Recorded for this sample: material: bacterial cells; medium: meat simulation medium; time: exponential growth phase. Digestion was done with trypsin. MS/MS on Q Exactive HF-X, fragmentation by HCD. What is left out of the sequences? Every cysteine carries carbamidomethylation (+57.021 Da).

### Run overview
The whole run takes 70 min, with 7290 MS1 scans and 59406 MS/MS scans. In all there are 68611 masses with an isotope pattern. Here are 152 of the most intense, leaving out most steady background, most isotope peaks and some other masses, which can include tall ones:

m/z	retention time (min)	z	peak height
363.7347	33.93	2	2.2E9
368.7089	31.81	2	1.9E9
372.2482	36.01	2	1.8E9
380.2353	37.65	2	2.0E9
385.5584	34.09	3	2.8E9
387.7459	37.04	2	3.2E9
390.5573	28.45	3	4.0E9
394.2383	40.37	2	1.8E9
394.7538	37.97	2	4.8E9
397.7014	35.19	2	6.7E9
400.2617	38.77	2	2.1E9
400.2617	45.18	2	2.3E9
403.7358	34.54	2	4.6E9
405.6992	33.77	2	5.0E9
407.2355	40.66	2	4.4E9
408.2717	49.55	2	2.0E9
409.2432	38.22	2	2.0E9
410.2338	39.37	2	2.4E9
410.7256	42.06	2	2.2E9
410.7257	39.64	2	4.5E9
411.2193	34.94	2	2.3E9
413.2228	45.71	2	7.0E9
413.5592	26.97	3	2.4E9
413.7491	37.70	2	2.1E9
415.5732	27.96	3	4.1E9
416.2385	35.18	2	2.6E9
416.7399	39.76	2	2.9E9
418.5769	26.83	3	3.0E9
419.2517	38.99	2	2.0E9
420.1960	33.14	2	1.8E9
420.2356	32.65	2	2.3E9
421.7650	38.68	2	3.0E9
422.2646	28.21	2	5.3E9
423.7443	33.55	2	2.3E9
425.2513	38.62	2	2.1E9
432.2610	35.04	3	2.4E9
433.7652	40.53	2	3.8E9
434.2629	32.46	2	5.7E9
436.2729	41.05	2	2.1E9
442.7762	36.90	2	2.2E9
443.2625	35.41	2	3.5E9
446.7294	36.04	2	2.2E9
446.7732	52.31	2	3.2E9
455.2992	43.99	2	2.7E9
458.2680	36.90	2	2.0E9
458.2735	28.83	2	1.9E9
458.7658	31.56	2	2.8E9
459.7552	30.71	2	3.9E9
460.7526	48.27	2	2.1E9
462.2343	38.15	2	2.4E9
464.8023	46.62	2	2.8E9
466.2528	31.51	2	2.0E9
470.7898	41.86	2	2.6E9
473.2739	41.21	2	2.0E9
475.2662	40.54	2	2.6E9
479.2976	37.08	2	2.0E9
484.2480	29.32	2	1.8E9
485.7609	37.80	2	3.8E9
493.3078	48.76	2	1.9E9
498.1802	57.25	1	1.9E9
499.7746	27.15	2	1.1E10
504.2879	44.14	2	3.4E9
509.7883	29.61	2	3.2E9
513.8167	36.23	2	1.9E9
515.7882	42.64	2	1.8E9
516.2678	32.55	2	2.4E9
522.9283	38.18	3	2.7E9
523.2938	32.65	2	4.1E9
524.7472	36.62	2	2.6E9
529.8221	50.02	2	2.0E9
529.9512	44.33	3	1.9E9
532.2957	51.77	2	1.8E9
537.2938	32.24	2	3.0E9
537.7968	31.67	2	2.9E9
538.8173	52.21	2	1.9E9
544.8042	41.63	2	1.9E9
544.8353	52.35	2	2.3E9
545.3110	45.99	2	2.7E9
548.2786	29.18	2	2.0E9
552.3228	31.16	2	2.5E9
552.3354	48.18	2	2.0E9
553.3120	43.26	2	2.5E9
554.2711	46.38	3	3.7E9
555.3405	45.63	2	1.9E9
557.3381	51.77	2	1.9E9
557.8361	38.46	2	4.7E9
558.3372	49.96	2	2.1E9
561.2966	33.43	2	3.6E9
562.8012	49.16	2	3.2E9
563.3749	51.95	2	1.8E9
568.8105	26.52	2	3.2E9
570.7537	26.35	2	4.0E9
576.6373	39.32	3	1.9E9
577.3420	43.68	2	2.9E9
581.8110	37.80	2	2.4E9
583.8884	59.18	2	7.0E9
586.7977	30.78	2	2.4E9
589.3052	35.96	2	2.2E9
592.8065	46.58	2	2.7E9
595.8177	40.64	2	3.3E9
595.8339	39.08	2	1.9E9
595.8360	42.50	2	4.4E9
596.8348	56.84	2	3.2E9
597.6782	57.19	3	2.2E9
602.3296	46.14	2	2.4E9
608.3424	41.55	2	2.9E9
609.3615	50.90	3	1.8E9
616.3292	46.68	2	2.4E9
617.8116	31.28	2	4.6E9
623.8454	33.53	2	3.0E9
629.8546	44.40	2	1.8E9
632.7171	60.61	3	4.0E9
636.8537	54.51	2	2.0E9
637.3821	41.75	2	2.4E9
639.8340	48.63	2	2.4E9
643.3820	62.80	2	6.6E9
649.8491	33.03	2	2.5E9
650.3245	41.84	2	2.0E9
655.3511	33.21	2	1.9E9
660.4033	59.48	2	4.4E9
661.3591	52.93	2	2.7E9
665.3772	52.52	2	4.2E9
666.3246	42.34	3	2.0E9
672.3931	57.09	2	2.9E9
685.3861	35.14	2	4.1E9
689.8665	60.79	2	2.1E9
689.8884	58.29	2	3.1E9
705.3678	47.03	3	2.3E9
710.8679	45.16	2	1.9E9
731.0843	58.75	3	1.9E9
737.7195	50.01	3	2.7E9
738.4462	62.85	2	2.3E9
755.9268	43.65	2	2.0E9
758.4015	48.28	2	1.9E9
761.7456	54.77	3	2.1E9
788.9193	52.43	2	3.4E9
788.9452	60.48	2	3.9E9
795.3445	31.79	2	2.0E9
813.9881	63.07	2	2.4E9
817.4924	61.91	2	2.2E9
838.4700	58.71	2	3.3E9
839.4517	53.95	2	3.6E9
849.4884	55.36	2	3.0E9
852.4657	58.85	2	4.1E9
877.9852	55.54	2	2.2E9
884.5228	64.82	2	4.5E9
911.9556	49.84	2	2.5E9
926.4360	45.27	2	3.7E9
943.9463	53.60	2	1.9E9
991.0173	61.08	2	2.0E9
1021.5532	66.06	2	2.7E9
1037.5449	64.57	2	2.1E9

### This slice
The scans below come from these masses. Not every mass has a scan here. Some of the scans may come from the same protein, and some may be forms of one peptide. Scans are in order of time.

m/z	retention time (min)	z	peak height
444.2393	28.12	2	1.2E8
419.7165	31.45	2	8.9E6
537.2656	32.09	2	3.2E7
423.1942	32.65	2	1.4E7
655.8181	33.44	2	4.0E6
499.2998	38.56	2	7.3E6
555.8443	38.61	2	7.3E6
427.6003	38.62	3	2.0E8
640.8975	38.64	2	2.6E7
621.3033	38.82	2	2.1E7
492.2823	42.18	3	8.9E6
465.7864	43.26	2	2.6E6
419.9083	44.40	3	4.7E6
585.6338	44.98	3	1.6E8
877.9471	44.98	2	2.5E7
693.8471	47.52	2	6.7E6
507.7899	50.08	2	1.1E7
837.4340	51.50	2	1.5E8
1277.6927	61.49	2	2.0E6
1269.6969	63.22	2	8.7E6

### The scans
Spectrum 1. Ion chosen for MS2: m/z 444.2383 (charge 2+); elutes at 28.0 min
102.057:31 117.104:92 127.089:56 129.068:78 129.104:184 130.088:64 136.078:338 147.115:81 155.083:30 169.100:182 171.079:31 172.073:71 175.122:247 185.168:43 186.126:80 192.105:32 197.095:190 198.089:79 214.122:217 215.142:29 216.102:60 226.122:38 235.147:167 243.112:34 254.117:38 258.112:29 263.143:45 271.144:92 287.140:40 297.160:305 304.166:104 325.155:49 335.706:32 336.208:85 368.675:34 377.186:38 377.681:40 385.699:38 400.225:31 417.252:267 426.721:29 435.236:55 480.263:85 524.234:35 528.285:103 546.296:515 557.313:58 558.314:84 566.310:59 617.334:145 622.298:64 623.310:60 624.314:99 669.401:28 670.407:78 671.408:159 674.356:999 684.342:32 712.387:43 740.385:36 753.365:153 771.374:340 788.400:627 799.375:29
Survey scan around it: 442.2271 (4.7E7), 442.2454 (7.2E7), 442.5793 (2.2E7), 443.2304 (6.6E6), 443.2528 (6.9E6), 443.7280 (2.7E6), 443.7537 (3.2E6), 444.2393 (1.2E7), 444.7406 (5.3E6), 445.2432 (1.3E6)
Peak identities: 674.356 (y6), 788.400 (y7), 546.296 (y4), 771.374 (y7-NH3), 417.252 (y3), 175.122 (y1), 214.122 (b2), 197.095 (b2-NH3), 617.334 (y5), 304.166 (y2), 528.285 (y4-H2O), 271.144 (b3), 186.126 (a2), 129.068 (internal GA), 172.073 (internal NG), 435.236 (parent-H2O++), 325.155 (b4-NH3), 287.140 (y2-NH3), 385.699 (y7-H2O++), 254.117 (b3-NH3), 243.112 (internal NGA), 400.225 (y3-NH3), 102.057 (Imm-E), 258.112 (internal GAE)
Hits: {"VNGAELER": "almost certain, 99%"}
Source protein: 6-phosphogluconolactonase (CNY62_03830, A0A1D2L2R4)

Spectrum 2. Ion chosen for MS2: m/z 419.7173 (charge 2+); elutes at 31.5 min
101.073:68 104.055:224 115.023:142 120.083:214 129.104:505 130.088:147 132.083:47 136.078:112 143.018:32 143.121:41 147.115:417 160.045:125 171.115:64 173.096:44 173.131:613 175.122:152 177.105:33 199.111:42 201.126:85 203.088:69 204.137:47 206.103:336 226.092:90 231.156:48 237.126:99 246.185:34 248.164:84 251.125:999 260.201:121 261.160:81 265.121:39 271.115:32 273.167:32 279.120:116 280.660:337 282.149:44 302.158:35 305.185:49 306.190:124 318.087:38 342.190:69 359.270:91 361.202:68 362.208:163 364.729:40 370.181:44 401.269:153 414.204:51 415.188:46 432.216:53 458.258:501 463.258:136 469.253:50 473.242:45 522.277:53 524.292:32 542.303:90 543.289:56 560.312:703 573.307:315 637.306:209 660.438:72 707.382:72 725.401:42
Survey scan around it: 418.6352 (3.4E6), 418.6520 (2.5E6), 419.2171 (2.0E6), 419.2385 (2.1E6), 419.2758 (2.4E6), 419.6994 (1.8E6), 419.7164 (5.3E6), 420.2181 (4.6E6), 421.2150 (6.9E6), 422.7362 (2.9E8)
Peak identities: 251.125 (a2), 560.312 (y5), 129.104 (y1-H2O), 147.115 (y1), 280.660 (y5++), 104.055 (Imm-M), 120.083 (Imm-F), 362.208 (y3), 130.088 (y1-NH3), 463.258 (y4), 279.120 (b2), 542.303 (y5-H2O), 261.160 (y2), 707.382 (y6), 171.115 (internal PT-CO), 543.289 (y5-NH3), 414.204 (internal PTTN), 199.111 (internal PT)
Hits: {"MFPTTNK": "almost certain, 99%"}
Source protein: NAD(P)/FAD-dependent oxidoreductase (CNY62_09535, A0A1D2KAW5)

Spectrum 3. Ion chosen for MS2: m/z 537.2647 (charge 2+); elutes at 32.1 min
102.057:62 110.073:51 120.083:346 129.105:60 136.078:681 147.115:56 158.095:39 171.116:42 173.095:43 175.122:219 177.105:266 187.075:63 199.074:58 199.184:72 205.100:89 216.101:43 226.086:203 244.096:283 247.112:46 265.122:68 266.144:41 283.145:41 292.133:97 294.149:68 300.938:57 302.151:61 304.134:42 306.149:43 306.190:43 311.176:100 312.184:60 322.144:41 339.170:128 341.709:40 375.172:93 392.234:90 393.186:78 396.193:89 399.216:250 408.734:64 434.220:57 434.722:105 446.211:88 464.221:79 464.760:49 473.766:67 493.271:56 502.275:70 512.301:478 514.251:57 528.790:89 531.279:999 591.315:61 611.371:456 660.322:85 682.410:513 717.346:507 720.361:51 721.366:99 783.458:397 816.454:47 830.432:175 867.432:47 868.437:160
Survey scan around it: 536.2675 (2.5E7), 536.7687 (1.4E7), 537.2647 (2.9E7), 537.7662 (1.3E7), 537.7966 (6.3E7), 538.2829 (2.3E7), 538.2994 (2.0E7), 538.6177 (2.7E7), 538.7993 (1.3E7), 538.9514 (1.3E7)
Peak identities: 531.279 (y4), 717.346 (y6), 244.096 (b2), 175.122 (y1), 226.086 (b2-H2O), 830.432 (y7), 339.170 (b3-H2O), 396.193 (b4-H2O), 660.322 (y5), 102.057 (a1), 434.220 (y3), 514.251 (y4-NH3), 216.101 (a2), 266.144 (y4++), 158.095 (y1-NH3)
Hits: {"ENLGEPMQR": "almost certain, 99%"}
Source protein: UDP-N-acetylglucosamine 2-epimerase (non-hydrolyzing) (mnaA, A0A2X0PVK8)
Likely interfering peptide: AGYTAVISHR, charge 2, m/z 537.80; its peaks: 292.133 (b3), 312.184 (y2), 393.186 (b4), 399.216 (y3), 464.221 (b5), 512.301 (y4), 611.371 (y5), 682.410 (y6), 783.458 (y7)

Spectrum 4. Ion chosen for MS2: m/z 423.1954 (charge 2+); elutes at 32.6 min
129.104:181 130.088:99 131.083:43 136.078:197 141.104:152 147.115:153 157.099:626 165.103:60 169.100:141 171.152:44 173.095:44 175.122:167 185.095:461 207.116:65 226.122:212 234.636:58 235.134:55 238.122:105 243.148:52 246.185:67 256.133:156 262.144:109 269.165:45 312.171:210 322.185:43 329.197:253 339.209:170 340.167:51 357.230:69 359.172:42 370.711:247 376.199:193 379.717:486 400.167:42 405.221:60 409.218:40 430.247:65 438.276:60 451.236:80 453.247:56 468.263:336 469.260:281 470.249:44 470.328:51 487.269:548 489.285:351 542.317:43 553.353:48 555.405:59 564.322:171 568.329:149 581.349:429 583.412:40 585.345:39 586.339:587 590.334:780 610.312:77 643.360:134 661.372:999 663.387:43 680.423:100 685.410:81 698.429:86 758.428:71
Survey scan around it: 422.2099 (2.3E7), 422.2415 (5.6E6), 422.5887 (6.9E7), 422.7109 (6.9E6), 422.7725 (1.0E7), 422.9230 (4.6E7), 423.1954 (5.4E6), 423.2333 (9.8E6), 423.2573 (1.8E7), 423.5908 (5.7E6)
Peak identities: 136.078 (Imm-Y), 147.115 (y1), 262.144 (y2), 130.088 (y1-NH3), 131.083 (a2)
Hits: {"GTYDFDK": "more likely than not, 80%"}
Source protein: NAD(P)/FAD-dependent oxidoreductase (CNY62_09535, A0A1D2KAW5), if the peptide is right

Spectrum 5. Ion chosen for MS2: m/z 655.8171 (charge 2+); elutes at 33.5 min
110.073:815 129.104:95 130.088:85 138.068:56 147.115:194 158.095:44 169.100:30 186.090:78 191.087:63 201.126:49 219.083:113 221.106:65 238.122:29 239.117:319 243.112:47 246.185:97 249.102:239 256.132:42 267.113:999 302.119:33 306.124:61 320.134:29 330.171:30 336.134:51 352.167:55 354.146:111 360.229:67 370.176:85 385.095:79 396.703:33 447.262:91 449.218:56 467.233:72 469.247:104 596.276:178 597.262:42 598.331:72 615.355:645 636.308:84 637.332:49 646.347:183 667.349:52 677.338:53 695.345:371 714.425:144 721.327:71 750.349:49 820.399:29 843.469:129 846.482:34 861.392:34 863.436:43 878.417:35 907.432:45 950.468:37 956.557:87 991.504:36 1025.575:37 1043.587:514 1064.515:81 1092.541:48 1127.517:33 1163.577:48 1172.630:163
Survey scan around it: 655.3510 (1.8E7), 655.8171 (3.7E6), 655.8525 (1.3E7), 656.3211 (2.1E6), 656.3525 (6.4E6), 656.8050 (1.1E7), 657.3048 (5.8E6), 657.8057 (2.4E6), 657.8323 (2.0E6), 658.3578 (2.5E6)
Peak identities: 147.115 (y1), 219.083 (b2), 129.104 (y1-H2O), 130.088 (y1-NH3), 636.308 (y6), 191.087 (a2), 750.349 (y7), 1163.577 (y11), 1092.541 (y10), 256.132 (b3-CH4SO), 991.504 (y9), 878.417 (y8), 861.392 (y8-NH3), 302.119 (b3-H2O), 320.134 (b3)
Hits: {"M(+15.99)ATIQNPYGDGK": "highly likely, 90%"}
Source protein: UDP-N-acetylglucosamine 2-epimerase (non-hydrolyzing) (mnaA, A0A2X0PVK8)
Likely interfering peptide: HESLEVPASNVK, charge 2, m/z 655.35; its peaks: 246.185 (y2), 267.113 (b2), 354.146 (b3), 360.229 (y3), 447.262 (y4), 467.233 (b4), 596.276 (b5), 615.355 (y6), 695.345 (b6), 714.425 (y7), 843.469 (y8), 863.436 (b8), 950.468 (b9), 956.557 (y9), 1043.587 (y10), 1064.515 (b10), 1172.630 (y11)

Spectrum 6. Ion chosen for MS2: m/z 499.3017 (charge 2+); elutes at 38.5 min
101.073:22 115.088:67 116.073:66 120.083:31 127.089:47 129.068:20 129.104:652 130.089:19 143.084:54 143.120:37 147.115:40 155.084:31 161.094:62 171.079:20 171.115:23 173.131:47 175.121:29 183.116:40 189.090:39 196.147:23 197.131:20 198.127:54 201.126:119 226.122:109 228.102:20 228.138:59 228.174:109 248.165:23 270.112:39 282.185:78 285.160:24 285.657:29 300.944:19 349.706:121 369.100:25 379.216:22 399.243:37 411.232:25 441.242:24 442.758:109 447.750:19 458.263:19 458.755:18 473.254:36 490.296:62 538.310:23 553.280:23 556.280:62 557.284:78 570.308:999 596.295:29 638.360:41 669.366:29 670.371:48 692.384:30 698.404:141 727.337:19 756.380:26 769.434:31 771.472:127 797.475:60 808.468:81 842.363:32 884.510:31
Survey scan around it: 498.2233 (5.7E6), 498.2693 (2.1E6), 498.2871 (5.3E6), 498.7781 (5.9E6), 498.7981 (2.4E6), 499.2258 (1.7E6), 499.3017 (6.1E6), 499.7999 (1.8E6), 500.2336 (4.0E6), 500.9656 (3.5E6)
Peak identities: 570.308 (y6), 698.404 (y7), 349.706 (y7++), 201.126 (b2), 228.174 (internal VK), 442.758 (y9++), 282.185 (b3-H2O), 490.296 (parent-H2O++), 797.475 (y8), 173.131 (a2), 127.089 (internal PG-CO), 183.116 (b2-H2O), 399.243 (y8++), 473.254 (y5), 884.510 (y9), 155.084 (internal PG), 175.121 (y1), 285.657 (y6++), 553.280 (y6-NH3)
Hits: {"LSVKPGSGPR": "almost certain, 99%"}
Source protein: 6-phosphogluconolactonase (CNY62_03830, A0A1D2L2R4)

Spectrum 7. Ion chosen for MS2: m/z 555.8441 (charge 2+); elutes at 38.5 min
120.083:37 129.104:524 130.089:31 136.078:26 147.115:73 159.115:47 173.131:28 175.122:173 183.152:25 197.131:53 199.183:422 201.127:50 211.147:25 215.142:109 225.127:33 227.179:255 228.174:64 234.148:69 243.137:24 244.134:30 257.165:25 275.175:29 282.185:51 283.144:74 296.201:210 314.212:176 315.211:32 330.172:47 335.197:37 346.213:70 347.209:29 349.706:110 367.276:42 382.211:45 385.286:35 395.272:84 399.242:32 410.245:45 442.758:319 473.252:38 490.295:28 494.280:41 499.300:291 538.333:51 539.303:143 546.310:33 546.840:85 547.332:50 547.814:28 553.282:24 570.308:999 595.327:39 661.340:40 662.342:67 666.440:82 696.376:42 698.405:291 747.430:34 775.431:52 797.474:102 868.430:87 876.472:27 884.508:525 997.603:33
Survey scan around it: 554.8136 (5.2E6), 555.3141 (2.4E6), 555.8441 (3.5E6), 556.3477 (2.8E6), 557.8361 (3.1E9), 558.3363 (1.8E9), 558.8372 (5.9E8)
Against scan 6, the neutral mass is about 113.08 Da heavier. Recurring here: scan 6's y5, y6, y7, y7++, y8, y8++, y9 and y9++. Moved by the same mass: scan 6's b2 to 314.212 (b3 here).
Peak identities: 570.308 (y6), 884.508 (y9), 199.183 (a2), 442.758 (y9++), 499.300 (y10++), 698.405 (y7), 227.179 (b2), 296.201 (b3-H2O), 314.212 (b3), 175.122 (y1), 349.706 (y7++), 797.474 (y8), 546.840 (parent-H2O++), 395.272 (b4-H2O), 228.174 (internal VK), 201.127 (internal LS), 547.332 (parent-NH3++), 473.252 (y5), 997.603 (y10), 399.242 (y8++), 173.131 (internal LS-CO), 490.295 (y10-H2O++), 553.282 (y6-NH3)
Hits: {"ILSVKPGSGPR": "almost certain, 99%"}
Source protein: 6-phosphogluconolactonase (CNY62_03830, A0A1D2L2R4)

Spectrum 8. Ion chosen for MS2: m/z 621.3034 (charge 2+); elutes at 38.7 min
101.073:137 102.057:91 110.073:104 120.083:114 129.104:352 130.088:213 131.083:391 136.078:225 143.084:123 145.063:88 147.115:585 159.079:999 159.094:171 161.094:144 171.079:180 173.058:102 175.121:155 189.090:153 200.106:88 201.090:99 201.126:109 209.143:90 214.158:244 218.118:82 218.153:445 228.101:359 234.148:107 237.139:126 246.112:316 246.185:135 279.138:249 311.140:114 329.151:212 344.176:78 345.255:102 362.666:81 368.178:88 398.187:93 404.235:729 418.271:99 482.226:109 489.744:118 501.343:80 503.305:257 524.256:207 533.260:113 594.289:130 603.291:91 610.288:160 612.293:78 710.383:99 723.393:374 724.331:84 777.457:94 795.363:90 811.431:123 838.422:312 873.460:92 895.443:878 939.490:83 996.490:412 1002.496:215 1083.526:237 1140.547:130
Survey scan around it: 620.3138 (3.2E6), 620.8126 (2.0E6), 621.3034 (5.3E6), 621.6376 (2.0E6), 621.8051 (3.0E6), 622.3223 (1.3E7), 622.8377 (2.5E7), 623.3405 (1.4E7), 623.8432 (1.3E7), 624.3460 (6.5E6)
Peak identities: 159.079 (b2), 895.443 (y8), 404.235 (y3), 147.115 (y1), 218.153 (y2), 996.490 (y9), 131.083 (a2), 723.393 (y6), 228.101 (b3-H2O), 129.104 (y1-H2O), 246.112 (b3), 838.422 (y7), 503.305 (y4), 1083.526 (y10), 136.078 (Imm-Y), 130.088 (y1-NH3), 329.151 (b4-H2O), 171.079 (internal ST-H2O), 159.094 (Imm-W), 189.090 (internal ST), 161.094 (internal ST-CO), 1140.547 (y11), 489.744 (y9-H2O++), 533.260 (y10-H2O++), 201.126 (y2-NH3), 173.058 (internal GD), 145.063 (internal GS), 218.118 (a3), 612.293 (parent-H2O++)
Hits: {"TGSTGDGYVWAK": "almost certain, 99%"}
Source protein: NAD(P)/FAD-dependent oxidoreductase (CNY62_09535, A0A1D2KAW5)

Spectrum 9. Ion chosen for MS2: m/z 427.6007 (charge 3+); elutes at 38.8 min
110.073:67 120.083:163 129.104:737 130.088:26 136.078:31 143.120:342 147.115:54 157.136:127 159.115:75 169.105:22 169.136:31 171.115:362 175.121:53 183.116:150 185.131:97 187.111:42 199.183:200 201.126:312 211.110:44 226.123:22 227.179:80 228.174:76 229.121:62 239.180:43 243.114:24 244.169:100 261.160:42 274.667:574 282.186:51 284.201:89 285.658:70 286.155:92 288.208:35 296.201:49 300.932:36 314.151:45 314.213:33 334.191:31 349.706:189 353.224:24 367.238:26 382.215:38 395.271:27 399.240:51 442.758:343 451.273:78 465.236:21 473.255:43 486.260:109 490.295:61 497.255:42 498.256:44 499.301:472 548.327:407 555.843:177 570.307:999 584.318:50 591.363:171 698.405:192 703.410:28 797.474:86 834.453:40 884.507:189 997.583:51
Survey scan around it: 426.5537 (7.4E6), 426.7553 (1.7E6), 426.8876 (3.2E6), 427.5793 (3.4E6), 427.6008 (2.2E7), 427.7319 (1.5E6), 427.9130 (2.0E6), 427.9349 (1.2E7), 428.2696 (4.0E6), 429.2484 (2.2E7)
Relative to scan 7, this peptide measures about 170.11 Da heavier. The two peak together, so the shorter may have broken off the longer in the ion source. Recurring here: scan 7's y6, y7, y7++, y8, y8++, y9, y9++ and y10++.
Peak identities: 570.307 (y6), 499.301 (y10++), 171.115 (b2), 442.758 (y9++), 143.120 (a2), 201.126 (internal LS), 199.183 (internal IL-CO), 698.405 (y7), 349.706 (y7++), 884.507 (y9), 555.843 (y11++), 591.363 (y12++), 183.116 (internal LS-H2O), 157.136 (internal AI-CO), 185.131 (internal AI), 284.201 (b3), 797.474 (y8), 227.179 (internal IL), 228.174 (internal VK), 159.115 (internal SV-CO), 285.658 (y6++), 490.295 (y10-H2O++), 175.121 (y1), 399.240 (y8++), 296.201 (internal ILS-H2O), 473.255 (y5), 187.111 (internal SV), 314.213 (internal ILS)
Hits: {"VAILSVKPGSGPR": "almost certain, 99%"}
Source protein: 6-phosphogluconolactonase (CNY62_03830, A0A1D2L2R4)

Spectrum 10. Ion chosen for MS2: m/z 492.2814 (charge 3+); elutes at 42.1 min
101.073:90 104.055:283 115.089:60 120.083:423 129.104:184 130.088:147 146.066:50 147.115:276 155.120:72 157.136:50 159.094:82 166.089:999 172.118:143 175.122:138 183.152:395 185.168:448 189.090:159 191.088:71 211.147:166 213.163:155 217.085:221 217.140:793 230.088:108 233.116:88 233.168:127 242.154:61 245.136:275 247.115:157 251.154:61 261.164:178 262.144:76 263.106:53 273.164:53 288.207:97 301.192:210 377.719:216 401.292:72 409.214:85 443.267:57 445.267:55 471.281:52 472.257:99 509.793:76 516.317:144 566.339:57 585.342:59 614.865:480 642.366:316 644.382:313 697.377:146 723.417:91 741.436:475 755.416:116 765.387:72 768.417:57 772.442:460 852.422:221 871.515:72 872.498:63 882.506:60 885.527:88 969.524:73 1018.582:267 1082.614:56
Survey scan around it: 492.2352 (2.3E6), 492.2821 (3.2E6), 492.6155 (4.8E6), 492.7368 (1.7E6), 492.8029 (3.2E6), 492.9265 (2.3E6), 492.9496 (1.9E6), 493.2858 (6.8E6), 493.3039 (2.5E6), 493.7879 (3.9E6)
Peak identities: 614.865 (y11++), 120.083 (Imm-F), 104.055 (Imm-M), 147.115 (y1), 1018.582 (y9), 129.104 (y1-H2O), 247.115 (b2), 130.088 (y1-NH3), 509.793 (y9++), 871.515 (y8), 566.339 (y10++)
Hits: {"VM(+15.99)PIFGTRPEAIK": "highly likely, 90%"}
Source protein: UDP-N-acetylglucosamine 2-epimerase (non-hydrolyzing) (mnaA, A0A2X0PVK8)
Likely interfering peptide: VLQQDLLR, charge 2, m/z 492.80; its peaks: 175.122 (y1), 213.163 (b2), 288.207 (y2), 401.292 (y3), 644.382 (y5), 772.442 (y6), 885.527 (y7)

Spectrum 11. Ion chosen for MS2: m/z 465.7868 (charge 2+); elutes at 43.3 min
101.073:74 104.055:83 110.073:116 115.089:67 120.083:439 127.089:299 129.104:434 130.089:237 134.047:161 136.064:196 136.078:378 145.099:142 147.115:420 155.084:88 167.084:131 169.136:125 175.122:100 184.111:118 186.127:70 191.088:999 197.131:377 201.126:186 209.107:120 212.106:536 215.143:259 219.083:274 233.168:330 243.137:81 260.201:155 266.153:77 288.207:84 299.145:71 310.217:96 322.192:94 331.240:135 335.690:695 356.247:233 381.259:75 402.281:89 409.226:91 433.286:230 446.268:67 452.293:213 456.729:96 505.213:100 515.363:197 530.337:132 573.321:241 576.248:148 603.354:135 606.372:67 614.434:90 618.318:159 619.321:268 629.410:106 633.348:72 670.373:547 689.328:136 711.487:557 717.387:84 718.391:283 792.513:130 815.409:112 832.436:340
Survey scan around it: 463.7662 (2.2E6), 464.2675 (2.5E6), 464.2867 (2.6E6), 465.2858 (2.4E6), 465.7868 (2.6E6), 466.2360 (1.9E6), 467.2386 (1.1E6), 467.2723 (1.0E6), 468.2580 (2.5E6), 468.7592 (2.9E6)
Peak identities: 191.088 (a2), 711.487 (y7), 670.373 (b7), 129.104 (y1-H2O), 147.115 (y1), 219.083 (b2), 130.089 (y1-NH3), 356.247 (y7++), 433.286 (parent-CH4SO++), 452.293 (internal PVIAA), 515.363 (y5), 260.201 (y2), 331.240 (y3), 310.217 (internal PVI), 614.434 (y6), 402.281 (y4), 155.084 (b2-CH4SO), 104.055 (Imm-M), 381.259 (internal APVI), 606.372 (b7-CH4SO)
Hits: {"M(+15.99)APVIAALK selected as M+1": "almost certain, 99%"}
Source protein: UDP-N-acetylglucosamine 2-epimerase (non-hydrolyzing) (mnaA, A0A2X0PVK8)

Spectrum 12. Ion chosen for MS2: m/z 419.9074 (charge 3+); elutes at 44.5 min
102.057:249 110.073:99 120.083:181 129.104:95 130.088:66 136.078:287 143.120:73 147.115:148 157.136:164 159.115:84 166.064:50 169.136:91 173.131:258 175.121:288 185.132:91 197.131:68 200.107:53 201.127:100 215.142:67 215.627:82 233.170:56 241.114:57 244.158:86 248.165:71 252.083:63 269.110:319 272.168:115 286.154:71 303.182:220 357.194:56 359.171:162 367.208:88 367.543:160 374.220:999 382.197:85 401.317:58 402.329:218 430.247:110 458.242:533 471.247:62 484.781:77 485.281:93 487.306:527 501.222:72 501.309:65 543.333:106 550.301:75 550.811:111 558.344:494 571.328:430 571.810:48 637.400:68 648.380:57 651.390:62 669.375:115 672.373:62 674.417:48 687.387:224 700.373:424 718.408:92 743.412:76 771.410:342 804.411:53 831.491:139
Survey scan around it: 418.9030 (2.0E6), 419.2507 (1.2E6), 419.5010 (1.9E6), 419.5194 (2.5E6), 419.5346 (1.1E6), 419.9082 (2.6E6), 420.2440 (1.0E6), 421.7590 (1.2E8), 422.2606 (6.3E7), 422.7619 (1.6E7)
Peak identities: 374.220 (y3), 458.242 (b4), 487.306 (y4), 558.344 (y5), 571.328 (b5), 700.373 (b6), 771.410 (b7), 175.121 (y1), 102.057 (Imm-E), 687.387 (y6), 303.182 (y2), 157.136 (internal AL-CO), 359.171 (b3), 669.375 (y6-H2O), 430.247 (a4), 543.333 (a5), 185.132 (internal AL), 244.158 (y4++), 743.412 (a7), 286.154 (y2-NH3), 672.373 (a6), 357.194 (y3-NH3), 200.107 (internal AQ)
Hits: {"SRDVLEALAQR": "almost certain, 99%"}
Source protein: NAD(P)/FAD-dependent oxidoreductase (CNY62_09535, A0A1D2KAW5)

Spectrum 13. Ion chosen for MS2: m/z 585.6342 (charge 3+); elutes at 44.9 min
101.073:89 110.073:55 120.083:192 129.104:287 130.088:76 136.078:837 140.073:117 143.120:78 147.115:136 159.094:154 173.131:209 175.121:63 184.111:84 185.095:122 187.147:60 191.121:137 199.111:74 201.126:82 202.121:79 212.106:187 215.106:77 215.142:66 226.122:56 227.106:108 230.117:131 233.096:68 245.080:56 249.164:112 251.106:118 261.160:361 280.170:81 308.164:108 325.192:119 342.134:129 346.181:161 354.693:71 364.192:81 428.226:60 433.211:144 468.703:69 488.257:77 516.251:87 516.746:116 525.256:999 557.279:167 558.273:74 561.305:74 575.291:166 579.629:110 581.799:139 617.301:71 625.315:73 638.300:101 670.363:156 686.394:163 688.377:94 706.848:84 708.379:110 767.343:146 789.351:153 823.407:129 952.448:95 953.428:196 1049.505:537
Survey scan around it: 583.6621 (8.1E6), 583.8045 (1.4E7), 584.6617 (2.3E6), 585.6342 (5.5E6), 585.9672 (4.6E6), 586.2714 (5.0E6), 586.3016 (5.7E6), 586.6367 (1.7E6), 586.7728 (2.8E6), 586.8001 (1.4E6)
Peak identities: 525.256 (y9++), 136.078 (Imm-Y), 1049.505 (y9), 261.160 (y2), 129.104 (y1-H2O), 173.131 (internal SL-CO), 120.083 (Imm-F), 212.106 (b2-H2O), 575.291 (b5-H2O), 346.181 (y6-NH3++), 433.211 (y4), 581.799 (y10++), 147.115 (y1), 230.117 (b2), 342.134 (internal PED), 823.407 (y7), 325.192 (b3-H2O), 251.106 (internal YS), 516.746 (y9-NH3++), 708.379 (y6), 579.629 (parent-H2O+++), 227.106 (internal PE), 952.448 (y8), 688.377 (b6-H2O), 101.073 (a1), 516.251 (y9-H2O++), 706.848 (y12++), 201.126 (internal SL), 364.192 (internal IYS), 202.121 (a2), 488.257 (b4-H2O), 130.088 (y1-NH3), 199.111 (internal PE-CO), 561.305 (y5), 625.315 (y11++), 354.693 (y6++), 617.301 (internal PEDFK), 233.096 (internal YS-H2O), 215.142 (internal TI), 187.147 (internal TI-CO), 245.080 (internal ED)
Hits: {"QTIYSLPEDFKGDNK": "almost certain, 99%"}
Source protein: 6-phosphogluconolactonase (CNY62_03830, A0A1D2L2R4)

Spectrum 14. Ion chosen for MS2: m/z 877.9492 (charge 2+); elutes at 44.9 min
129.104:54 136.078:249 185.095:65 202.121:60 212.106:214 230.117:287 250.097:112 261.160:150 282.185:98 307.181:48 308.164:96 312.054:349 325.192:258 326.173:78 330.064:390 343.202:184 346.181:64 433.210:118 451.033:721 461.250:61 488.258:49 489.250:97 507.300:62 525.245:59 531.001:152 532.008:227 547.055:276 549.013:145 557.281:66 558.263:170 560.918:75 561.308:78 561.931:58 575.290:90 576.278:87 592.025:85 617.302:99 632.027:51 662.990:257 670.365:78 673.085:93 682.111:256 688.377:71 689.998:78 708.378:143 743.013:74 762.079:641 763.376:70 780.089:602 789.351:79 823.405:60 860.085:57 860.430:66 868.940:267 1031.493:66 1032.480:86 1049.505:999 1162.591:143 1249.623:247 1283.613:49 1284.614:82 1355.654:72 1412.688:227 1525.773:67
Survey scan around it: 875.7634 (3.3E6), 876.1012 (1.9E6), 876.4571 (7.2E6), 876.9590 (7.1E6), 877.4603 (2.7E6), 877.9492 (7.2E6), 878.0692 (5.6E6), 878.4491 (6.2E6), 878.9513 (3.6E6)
The same neutral mass as scan 13, at another charge and at about the same time. Recurring here: scan 13's b2, y2, y4, y5, y6, y7 and y9.
Peak identities: 1049.505 (y9), 230.117 (b2), 868.940 (parent-H2O++), 325.192 (b3-H2O), 136.078 (Imm-Y), 1249.623 (y11), 1412.688 (y12), 212.106 (b2-H2O), 343.202 (b3), 261.160 (y2), 1162.591 (y10), 708.378 (y6), 433.210 (y4), 617.302 (internal PEDFK), 575.290 (b5-H2O), 576.278 (b5-NH3), 1032.480 (y9-NH3), 326.173 (b3-NH3), 561.308 (y5), 688.377 (b6-H2O), 1525.773 (y13), 1031.493 (y9-H2O), 202.121 (a2), 823.405 (y7), 129.104 (y1-H2O), 488.258 (b4-H2O)
Hits: {"QTIYSLPEDFKGDNK": "almost certain, 99%"}
Source protein: 6-phosphogluconolactonase (CNY62_03830, A0A1D2L2R4)

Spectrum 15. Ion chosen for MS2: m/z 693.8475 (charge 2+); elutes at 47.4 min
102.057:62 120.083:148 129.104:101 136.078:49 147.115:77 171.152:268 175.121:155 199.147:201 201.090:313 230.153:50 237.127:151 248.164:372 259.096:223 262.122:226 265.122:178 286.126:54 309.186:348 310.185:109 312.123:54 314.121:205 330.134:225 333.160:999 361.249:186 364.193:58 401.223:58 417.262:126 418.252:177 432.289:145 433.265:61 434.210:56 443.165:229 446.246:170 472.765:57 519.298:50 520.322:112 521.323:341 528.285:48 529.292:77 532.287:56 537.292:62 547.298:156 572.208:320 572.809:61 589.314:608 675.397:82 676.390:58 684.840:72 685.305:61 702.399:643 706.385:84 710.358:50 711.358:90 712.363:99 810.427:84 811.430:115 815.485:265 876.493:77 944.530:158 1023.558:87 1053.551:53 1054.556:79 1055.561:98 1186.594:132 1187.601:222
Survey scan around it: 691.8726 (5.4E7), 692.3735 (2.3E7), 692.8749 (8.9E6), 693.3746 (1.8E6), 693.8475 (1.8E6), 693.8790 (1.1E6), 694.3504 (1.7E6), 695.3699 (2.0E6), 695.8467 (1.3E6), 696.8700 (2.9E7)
Peak identities: 702.399 (y6), 589.314 (y5), 572.208 (b5), 815.485 (y7), 443.165 (b4), 330.134 (internal AEE), 314.121 (b3), 944.530 (y8), 175.121 (y1), 417.262 (y3), 1055.561 (y9-H2O), 684.840 (parent-H2O++), 537.292 (y9++), 102.057 (Imm-E), 572.809 (y10++), 472.765 (y8++), 532.287 (y4), 312.123 (internal AEE-H2O), 286.126 (a3), 528.285 (y9-H2O++)
Hits: {"(-17.03)-QMAEEILGDNKR": "almost certain, 99%"}
Source protein: UDP-N-acetylglucosamine 2-epimerase (non-hydrolyzing) (mnaA, A0A2X0PVK8)

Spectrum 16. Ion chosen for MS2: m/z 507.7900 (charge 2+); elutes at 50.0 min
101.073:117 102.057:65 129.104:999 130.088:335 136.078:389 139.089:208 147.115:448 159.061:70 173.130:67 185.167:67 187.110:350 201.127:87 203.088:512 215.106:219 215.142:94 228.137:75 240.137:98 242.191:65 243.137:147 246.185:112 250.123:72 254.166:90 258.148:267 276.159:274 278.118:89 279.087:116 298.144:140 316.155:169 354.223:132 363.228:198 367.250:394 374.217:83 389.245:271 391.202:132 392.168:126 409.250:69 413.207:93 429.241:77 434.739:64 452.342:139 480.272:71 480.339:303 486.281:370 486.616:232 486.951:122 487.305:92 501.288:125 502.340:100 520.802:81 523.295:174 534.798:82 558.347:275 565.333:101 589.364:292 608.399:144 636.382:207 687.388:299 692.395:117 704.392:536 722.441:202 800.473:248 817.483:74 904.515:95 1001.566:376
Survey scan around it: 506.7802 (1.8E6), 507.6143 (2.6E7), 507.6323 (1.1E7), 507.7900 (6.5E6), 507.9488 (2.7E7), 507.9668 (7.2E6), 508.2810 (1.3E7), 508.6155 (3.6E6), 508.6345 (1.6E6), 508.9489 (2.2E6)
Compared with scan 12, the neutral mass is about 243.13 Da lighter. The peaks in common include scan 12's y3, y4, y5 and y6. Moved by the same mass: that scan's b4 to 215.106 (b2 here).
Peak identities: 187.110 (a2), 687.388 (y6), 558.347 (y5), 800.473 (y7), 215.106 (b2), 101.073 (Imm-Q), 487.305 (y4), 374.217 (y3), 102.057 (Imm-E)
Hits: {"DVLEALAQR": "highly likely, 90%"}
Source protein: NAD(P)/FAD-dependent oxidoreductase (CNY62_09535, A0A1D2KAW5)
Likely interfering peptide: RPLIQNYLNYVK, charge 3, m/z 507.63; its peaks: 147.115 (y1), 246.185 (y2), 254.166 (b2), 367.250 (b3), 409.250 (y3), 480.339 (b4), 523.295 (y4), 608.399 (b5), 636.382 (y5), 722.441 (b6)

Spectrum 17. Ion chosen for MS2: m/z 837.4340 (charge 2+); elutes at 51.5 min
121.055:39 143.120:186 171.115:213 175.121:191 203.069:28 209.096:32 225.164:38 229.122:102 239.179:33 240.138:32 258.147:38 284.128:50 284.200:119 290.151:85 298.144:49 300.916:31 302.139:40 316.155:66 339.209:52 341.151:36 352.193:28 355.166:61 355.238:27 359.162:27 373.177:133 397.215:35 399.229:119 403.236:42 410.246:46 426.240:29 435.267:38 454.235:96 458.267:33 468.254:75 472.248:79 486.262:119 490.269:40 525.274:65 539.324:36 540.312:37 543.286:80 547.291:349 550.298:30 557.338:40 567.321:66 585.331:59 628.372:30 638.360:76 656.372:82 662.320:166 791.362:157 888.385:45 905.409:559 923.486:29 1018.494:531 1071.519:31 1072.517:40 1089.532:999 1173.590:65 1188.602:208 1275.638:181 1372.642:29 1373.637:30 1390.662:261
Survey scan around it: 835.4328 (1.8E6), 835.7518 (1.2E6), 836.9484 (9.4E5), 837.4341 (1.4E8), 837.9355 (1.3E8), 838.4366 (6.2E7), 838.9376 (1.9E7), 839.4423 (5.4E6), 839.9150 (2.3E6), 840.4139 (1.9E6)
Peak identities: 1089.532 (y10), 905.409 (y8), 1018.494 (y9), 547.291 (y5), 1390.662 (y13), 171.115 (b2), 1188.602 (y11), 175.121 (y1), 143.120 (a2), 1275.638 (y12), 662.320 (y6), 791.362 (y7), 373.177 (internal DSVA), 284.200 (b3), 486.262 (b5), 399.229 (b4), 229.122 (internal ID), 290.151 (y2), 656.372 (b7), 638.360 (b7-H2O), 468.254 (b5-H2O), 316.155 (internal IDS), 567.321 (b6-H2O), 585.331 (b6), 284.128 (internal DSV-H2O), 298.144 (internal IDS-H2O), 888.385 (y8-NH3), 403.236 (y3), 557.338 (a6), 302.139 (internal DSV), 490.269 (y4), 1072.517 (y10-H2O isotope), 258.147 (internal SVA), 458.267 (a5), 240.138 (internal SVA-H2O), 1071.519 (y10-H2O), 628.372 (a7), 1373.637 (y13-NH3), 1372.642 (y13-H2O), 203.069 (internal DS)
Hits: {"GLIDSVALNEDGSIDR": "almost certain, 99%"}
Source protein: 6-phosphogluconolactonase (CNY62_03830, A0A1D2L2R4)

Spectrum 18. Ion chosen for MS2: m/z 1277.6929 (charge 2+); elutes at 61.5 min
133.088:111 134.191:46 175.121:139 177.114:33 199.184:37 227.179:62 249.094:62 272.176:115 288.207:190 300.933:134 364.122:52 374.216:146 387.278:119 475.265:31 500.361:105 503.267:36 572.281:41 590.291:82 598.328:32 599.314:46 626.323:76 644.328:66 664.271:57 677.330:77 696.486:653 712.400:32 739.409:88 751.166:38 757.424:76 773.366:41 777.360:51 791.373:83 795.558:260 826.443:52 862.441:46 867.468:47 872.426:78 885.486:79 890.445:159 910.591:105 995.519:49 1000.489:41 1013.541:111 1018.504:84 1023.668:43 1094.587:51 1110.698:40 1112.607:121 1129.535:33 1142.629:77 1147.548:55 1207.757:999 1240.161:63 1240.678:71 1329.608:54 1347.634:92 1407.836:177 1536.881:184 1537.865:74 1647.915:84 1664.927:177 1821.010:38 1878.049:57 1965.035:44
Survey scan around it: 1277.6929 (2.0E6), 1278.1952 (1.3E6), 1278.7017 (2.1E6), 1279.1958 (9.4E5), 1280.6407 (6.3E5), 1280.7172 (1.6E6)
Peak identities: 1207.757 (y11), 696.486 (y6), 795.558 (y7), 288.207 (y2), 1536.881 (y14), 1664.927 (y15), 1407.836 (y13), 890.445 (b9), 374.216 (b3), 175.121 (y1), 387.278 (y3), 910.591 (y8), 500.361 (y4), 1347.634 (b13), 1647.915 (y15-NH3), 1018.504 (b10), 791.373 (b8), 590.291 (b5), 872.426 (b9-H2O), 677.330 (b6), 249.094 (internal M(+15.99)T), 227.179 (b2), 1878.049 (y18), 1147.548 (b11), 1329.608 (b13-H2O), 826.443 (b9-CH4SO), 364.122 (internal M(+15.99)TD), 862.441 (a9), 1023.668 (y9), 572.281 (b5-H2O), 1000.489 (b10-H2O), 773.366 (b8-H2O), 1110.698 (y10), 1821.010 (y17), 199.184 (a2), 1129.535 (b11-H2O), 475.265 (b4)
Hits: {"LIM(+15.99)TDSGGVQEEAPSLDVPVLVLR": "almost certain, 99%"}
Source protein: UDP-N-acetylglucosamine 2-epimerase (non-hydrolyzing) (mnaA, A0A2X0PVK8)

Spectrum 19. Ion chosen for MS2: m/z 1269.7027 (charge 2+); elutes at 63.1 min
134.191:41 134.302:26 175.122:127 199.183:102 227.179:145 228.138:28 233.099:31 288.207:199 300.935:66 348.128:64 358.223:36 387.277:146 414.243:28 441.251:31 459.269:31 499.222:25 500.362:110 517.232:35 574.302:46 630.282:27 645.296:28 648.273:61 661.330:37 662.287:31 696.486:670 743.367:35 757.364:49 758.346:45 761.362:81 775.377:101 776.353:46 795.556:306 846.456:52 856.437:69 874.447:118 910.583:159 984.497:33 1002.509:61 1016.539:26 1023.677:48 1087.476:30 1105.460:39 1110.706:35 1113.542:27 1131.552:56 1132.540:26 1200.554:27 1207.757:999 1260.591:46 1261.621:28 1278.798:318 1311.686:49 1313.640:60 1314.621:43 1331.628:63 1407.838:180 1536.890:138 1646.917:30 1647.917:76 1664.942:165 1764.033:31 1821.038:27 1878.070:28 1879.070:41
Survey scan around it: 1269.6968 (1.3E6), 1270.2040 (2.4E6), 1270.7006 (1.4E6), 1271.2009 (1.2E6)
Relative to scan 18, this peptide measures about 15.98 Da lighter. Shared peaks include that scan's y9, y10, y11, y13, y14, y15, y17 and y18. Shifted by that mass: scan 18's b5 to 574.302, b8 to 775.377, b9 to 874.447, b10 to 1002.509, b11 to 1131.552.
Peak identities: 1207.757 (y11), 696.486 (y6), 1278.798 (y12), 795.556 (y7), 288.207 (y2), 1407.838 (y13), 1664.942 (y15), 910.583 (y8), 387.277 (y3), 227.179 (b2), 1536.890 (y14), 175.122 (y1), 874.447 (b9), 500.362 (y4), 199.183 (a2), 775.377 (b8), 1647.917 (y15-NH3), 856.437 (b9-H2O), 348.128 (internal MTD), 1331.628 (b13), 1002.509 (b10), 1131.552 (b11), 846.456 (a9), 757.364 (b8-H2O), 1023.677 (y9), 1260.591 (b12), 574.302 (b5), 1314.621 (b13-NH3), 1879.070 (y18 isotope), 661.330 (b6), 358.223 (b3), 1110.706 (y10), 984.497 (b10-H2O), 459.269 (b4), 1764.033 (y16), 233.099 (internal MT), 228.138 (internal VQ), 1878.070 (y18), 1113.542 (b11-H2O), 1821.038 (y17)
Hits: {"LIMTDSGGVQEEAPSLDVPVLVLR": "almost certain, 99%"}
Source protein: UDP-N-acetylglucosamine 2-epimerase (non-hydrolyzing) (mnaA, A0A2X0PVK8)

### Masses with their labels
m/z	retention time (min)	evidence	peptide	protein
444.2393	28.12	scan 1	VNGAELER	6-phosphogluconolactonase (A0A1D2L2R4)
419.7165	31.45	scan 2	MFPTTNK	NAD(P)/FAD-dependent oxidoreductase (A0A1D2KAW5)
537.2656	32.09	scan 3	ENLGEPMQR	mnaA
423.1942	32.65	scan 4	GTYDFDK (uncertain)	NAD(P)/FAD-dependent oxidoreductase (A0A1D2KAW5), if the peptide is right
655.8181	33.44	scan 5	M(+15.99)ATIQNPYGDGK	mnaA
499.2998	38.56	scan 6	LSVKPGSGPR	6-phosphogluconolactonase (A0A1D2L2R4)
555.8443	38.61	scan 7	ILSVKPGSGPR	6-phosphogluconolactonase (A0A1D2L2R4)
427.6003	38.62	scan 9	VAILSVKPGSGPR	6-phosphogluconolactonase (A0A1D2L2R4)
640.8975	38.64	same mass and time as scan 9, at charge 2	VAILSVKPGSGPR	6-phosphogluconolactonase (A0A1D2L2R4)
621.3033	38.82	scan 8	TGSTGDGYVWAK	NAD(P)/FAD-dependent oxidoreductase (A0A1D2KAW5)
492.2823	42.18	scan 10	VM(+15.99)PIFGTRPEAIK	mnaA
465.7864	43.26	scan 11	M(+15.99)APVIAALK selected as M+1	mnaA
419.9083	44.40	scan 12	SRDVLEALAQR	NAD(P)/FAD-dependent oxidoreductase (A0A1D2KAW5)
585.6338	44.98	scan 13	QTIYSLPEDFKGDNK	6-phosphogluconolactonase (A0A1D2L2R4)
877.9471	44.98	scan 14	QTIYSLPEDFKGDNK	6-phosphogluconolactonase (A0A1D2L2R4)
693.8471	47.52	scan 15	(-17.03)-QMAEEILGDNKR	mnaA
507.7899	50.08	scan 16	DVLEALAQR	NAD(P)/FAD-dependent oxidoreductase (A0A1D2KAW5)
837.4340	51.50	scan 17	GLIDSVALNEDGSIDR	6-phosphogluconolactonase (A0A1D2L2R4)
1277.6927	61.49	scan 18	LIM(+15.99)TDSGGVQEEAPSLDVPVLVLR	mnaA
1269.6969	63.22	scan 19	LIMTDSGGVQEEAPSLDVPVLVLR	mnaA

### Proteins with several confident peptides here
- Scans 1, 6, 7, 9, 13, 14 and 17: 6 peptides of 6-phosphogluconolactonase (CNY62_03830, A0A1D2L2R4). These scans cover residues 111-126, 175-195 and 232-246 of its 349 residues.
- Scans 2, 8, 12 and 16: 4 peptides of NAD(P)/FAD-dependent oxidoreductase (CNY62_09535, A0A1D2KAW5). These scans cover residues 102-119 and 171-182 of its 431 residues. Scan 4 may belong here too.
- Scans 3, 5, 10, 11, 15, 18 and 19: 6 peptides of UDP-N-acetylglucosamine 2-epimerase (non-hydrolyzing) (mnaA, A0A2X0PVK8). These scans cover residues 30-51, 234-242, 271-282, 303-326 and 367-378 of its 402 residues.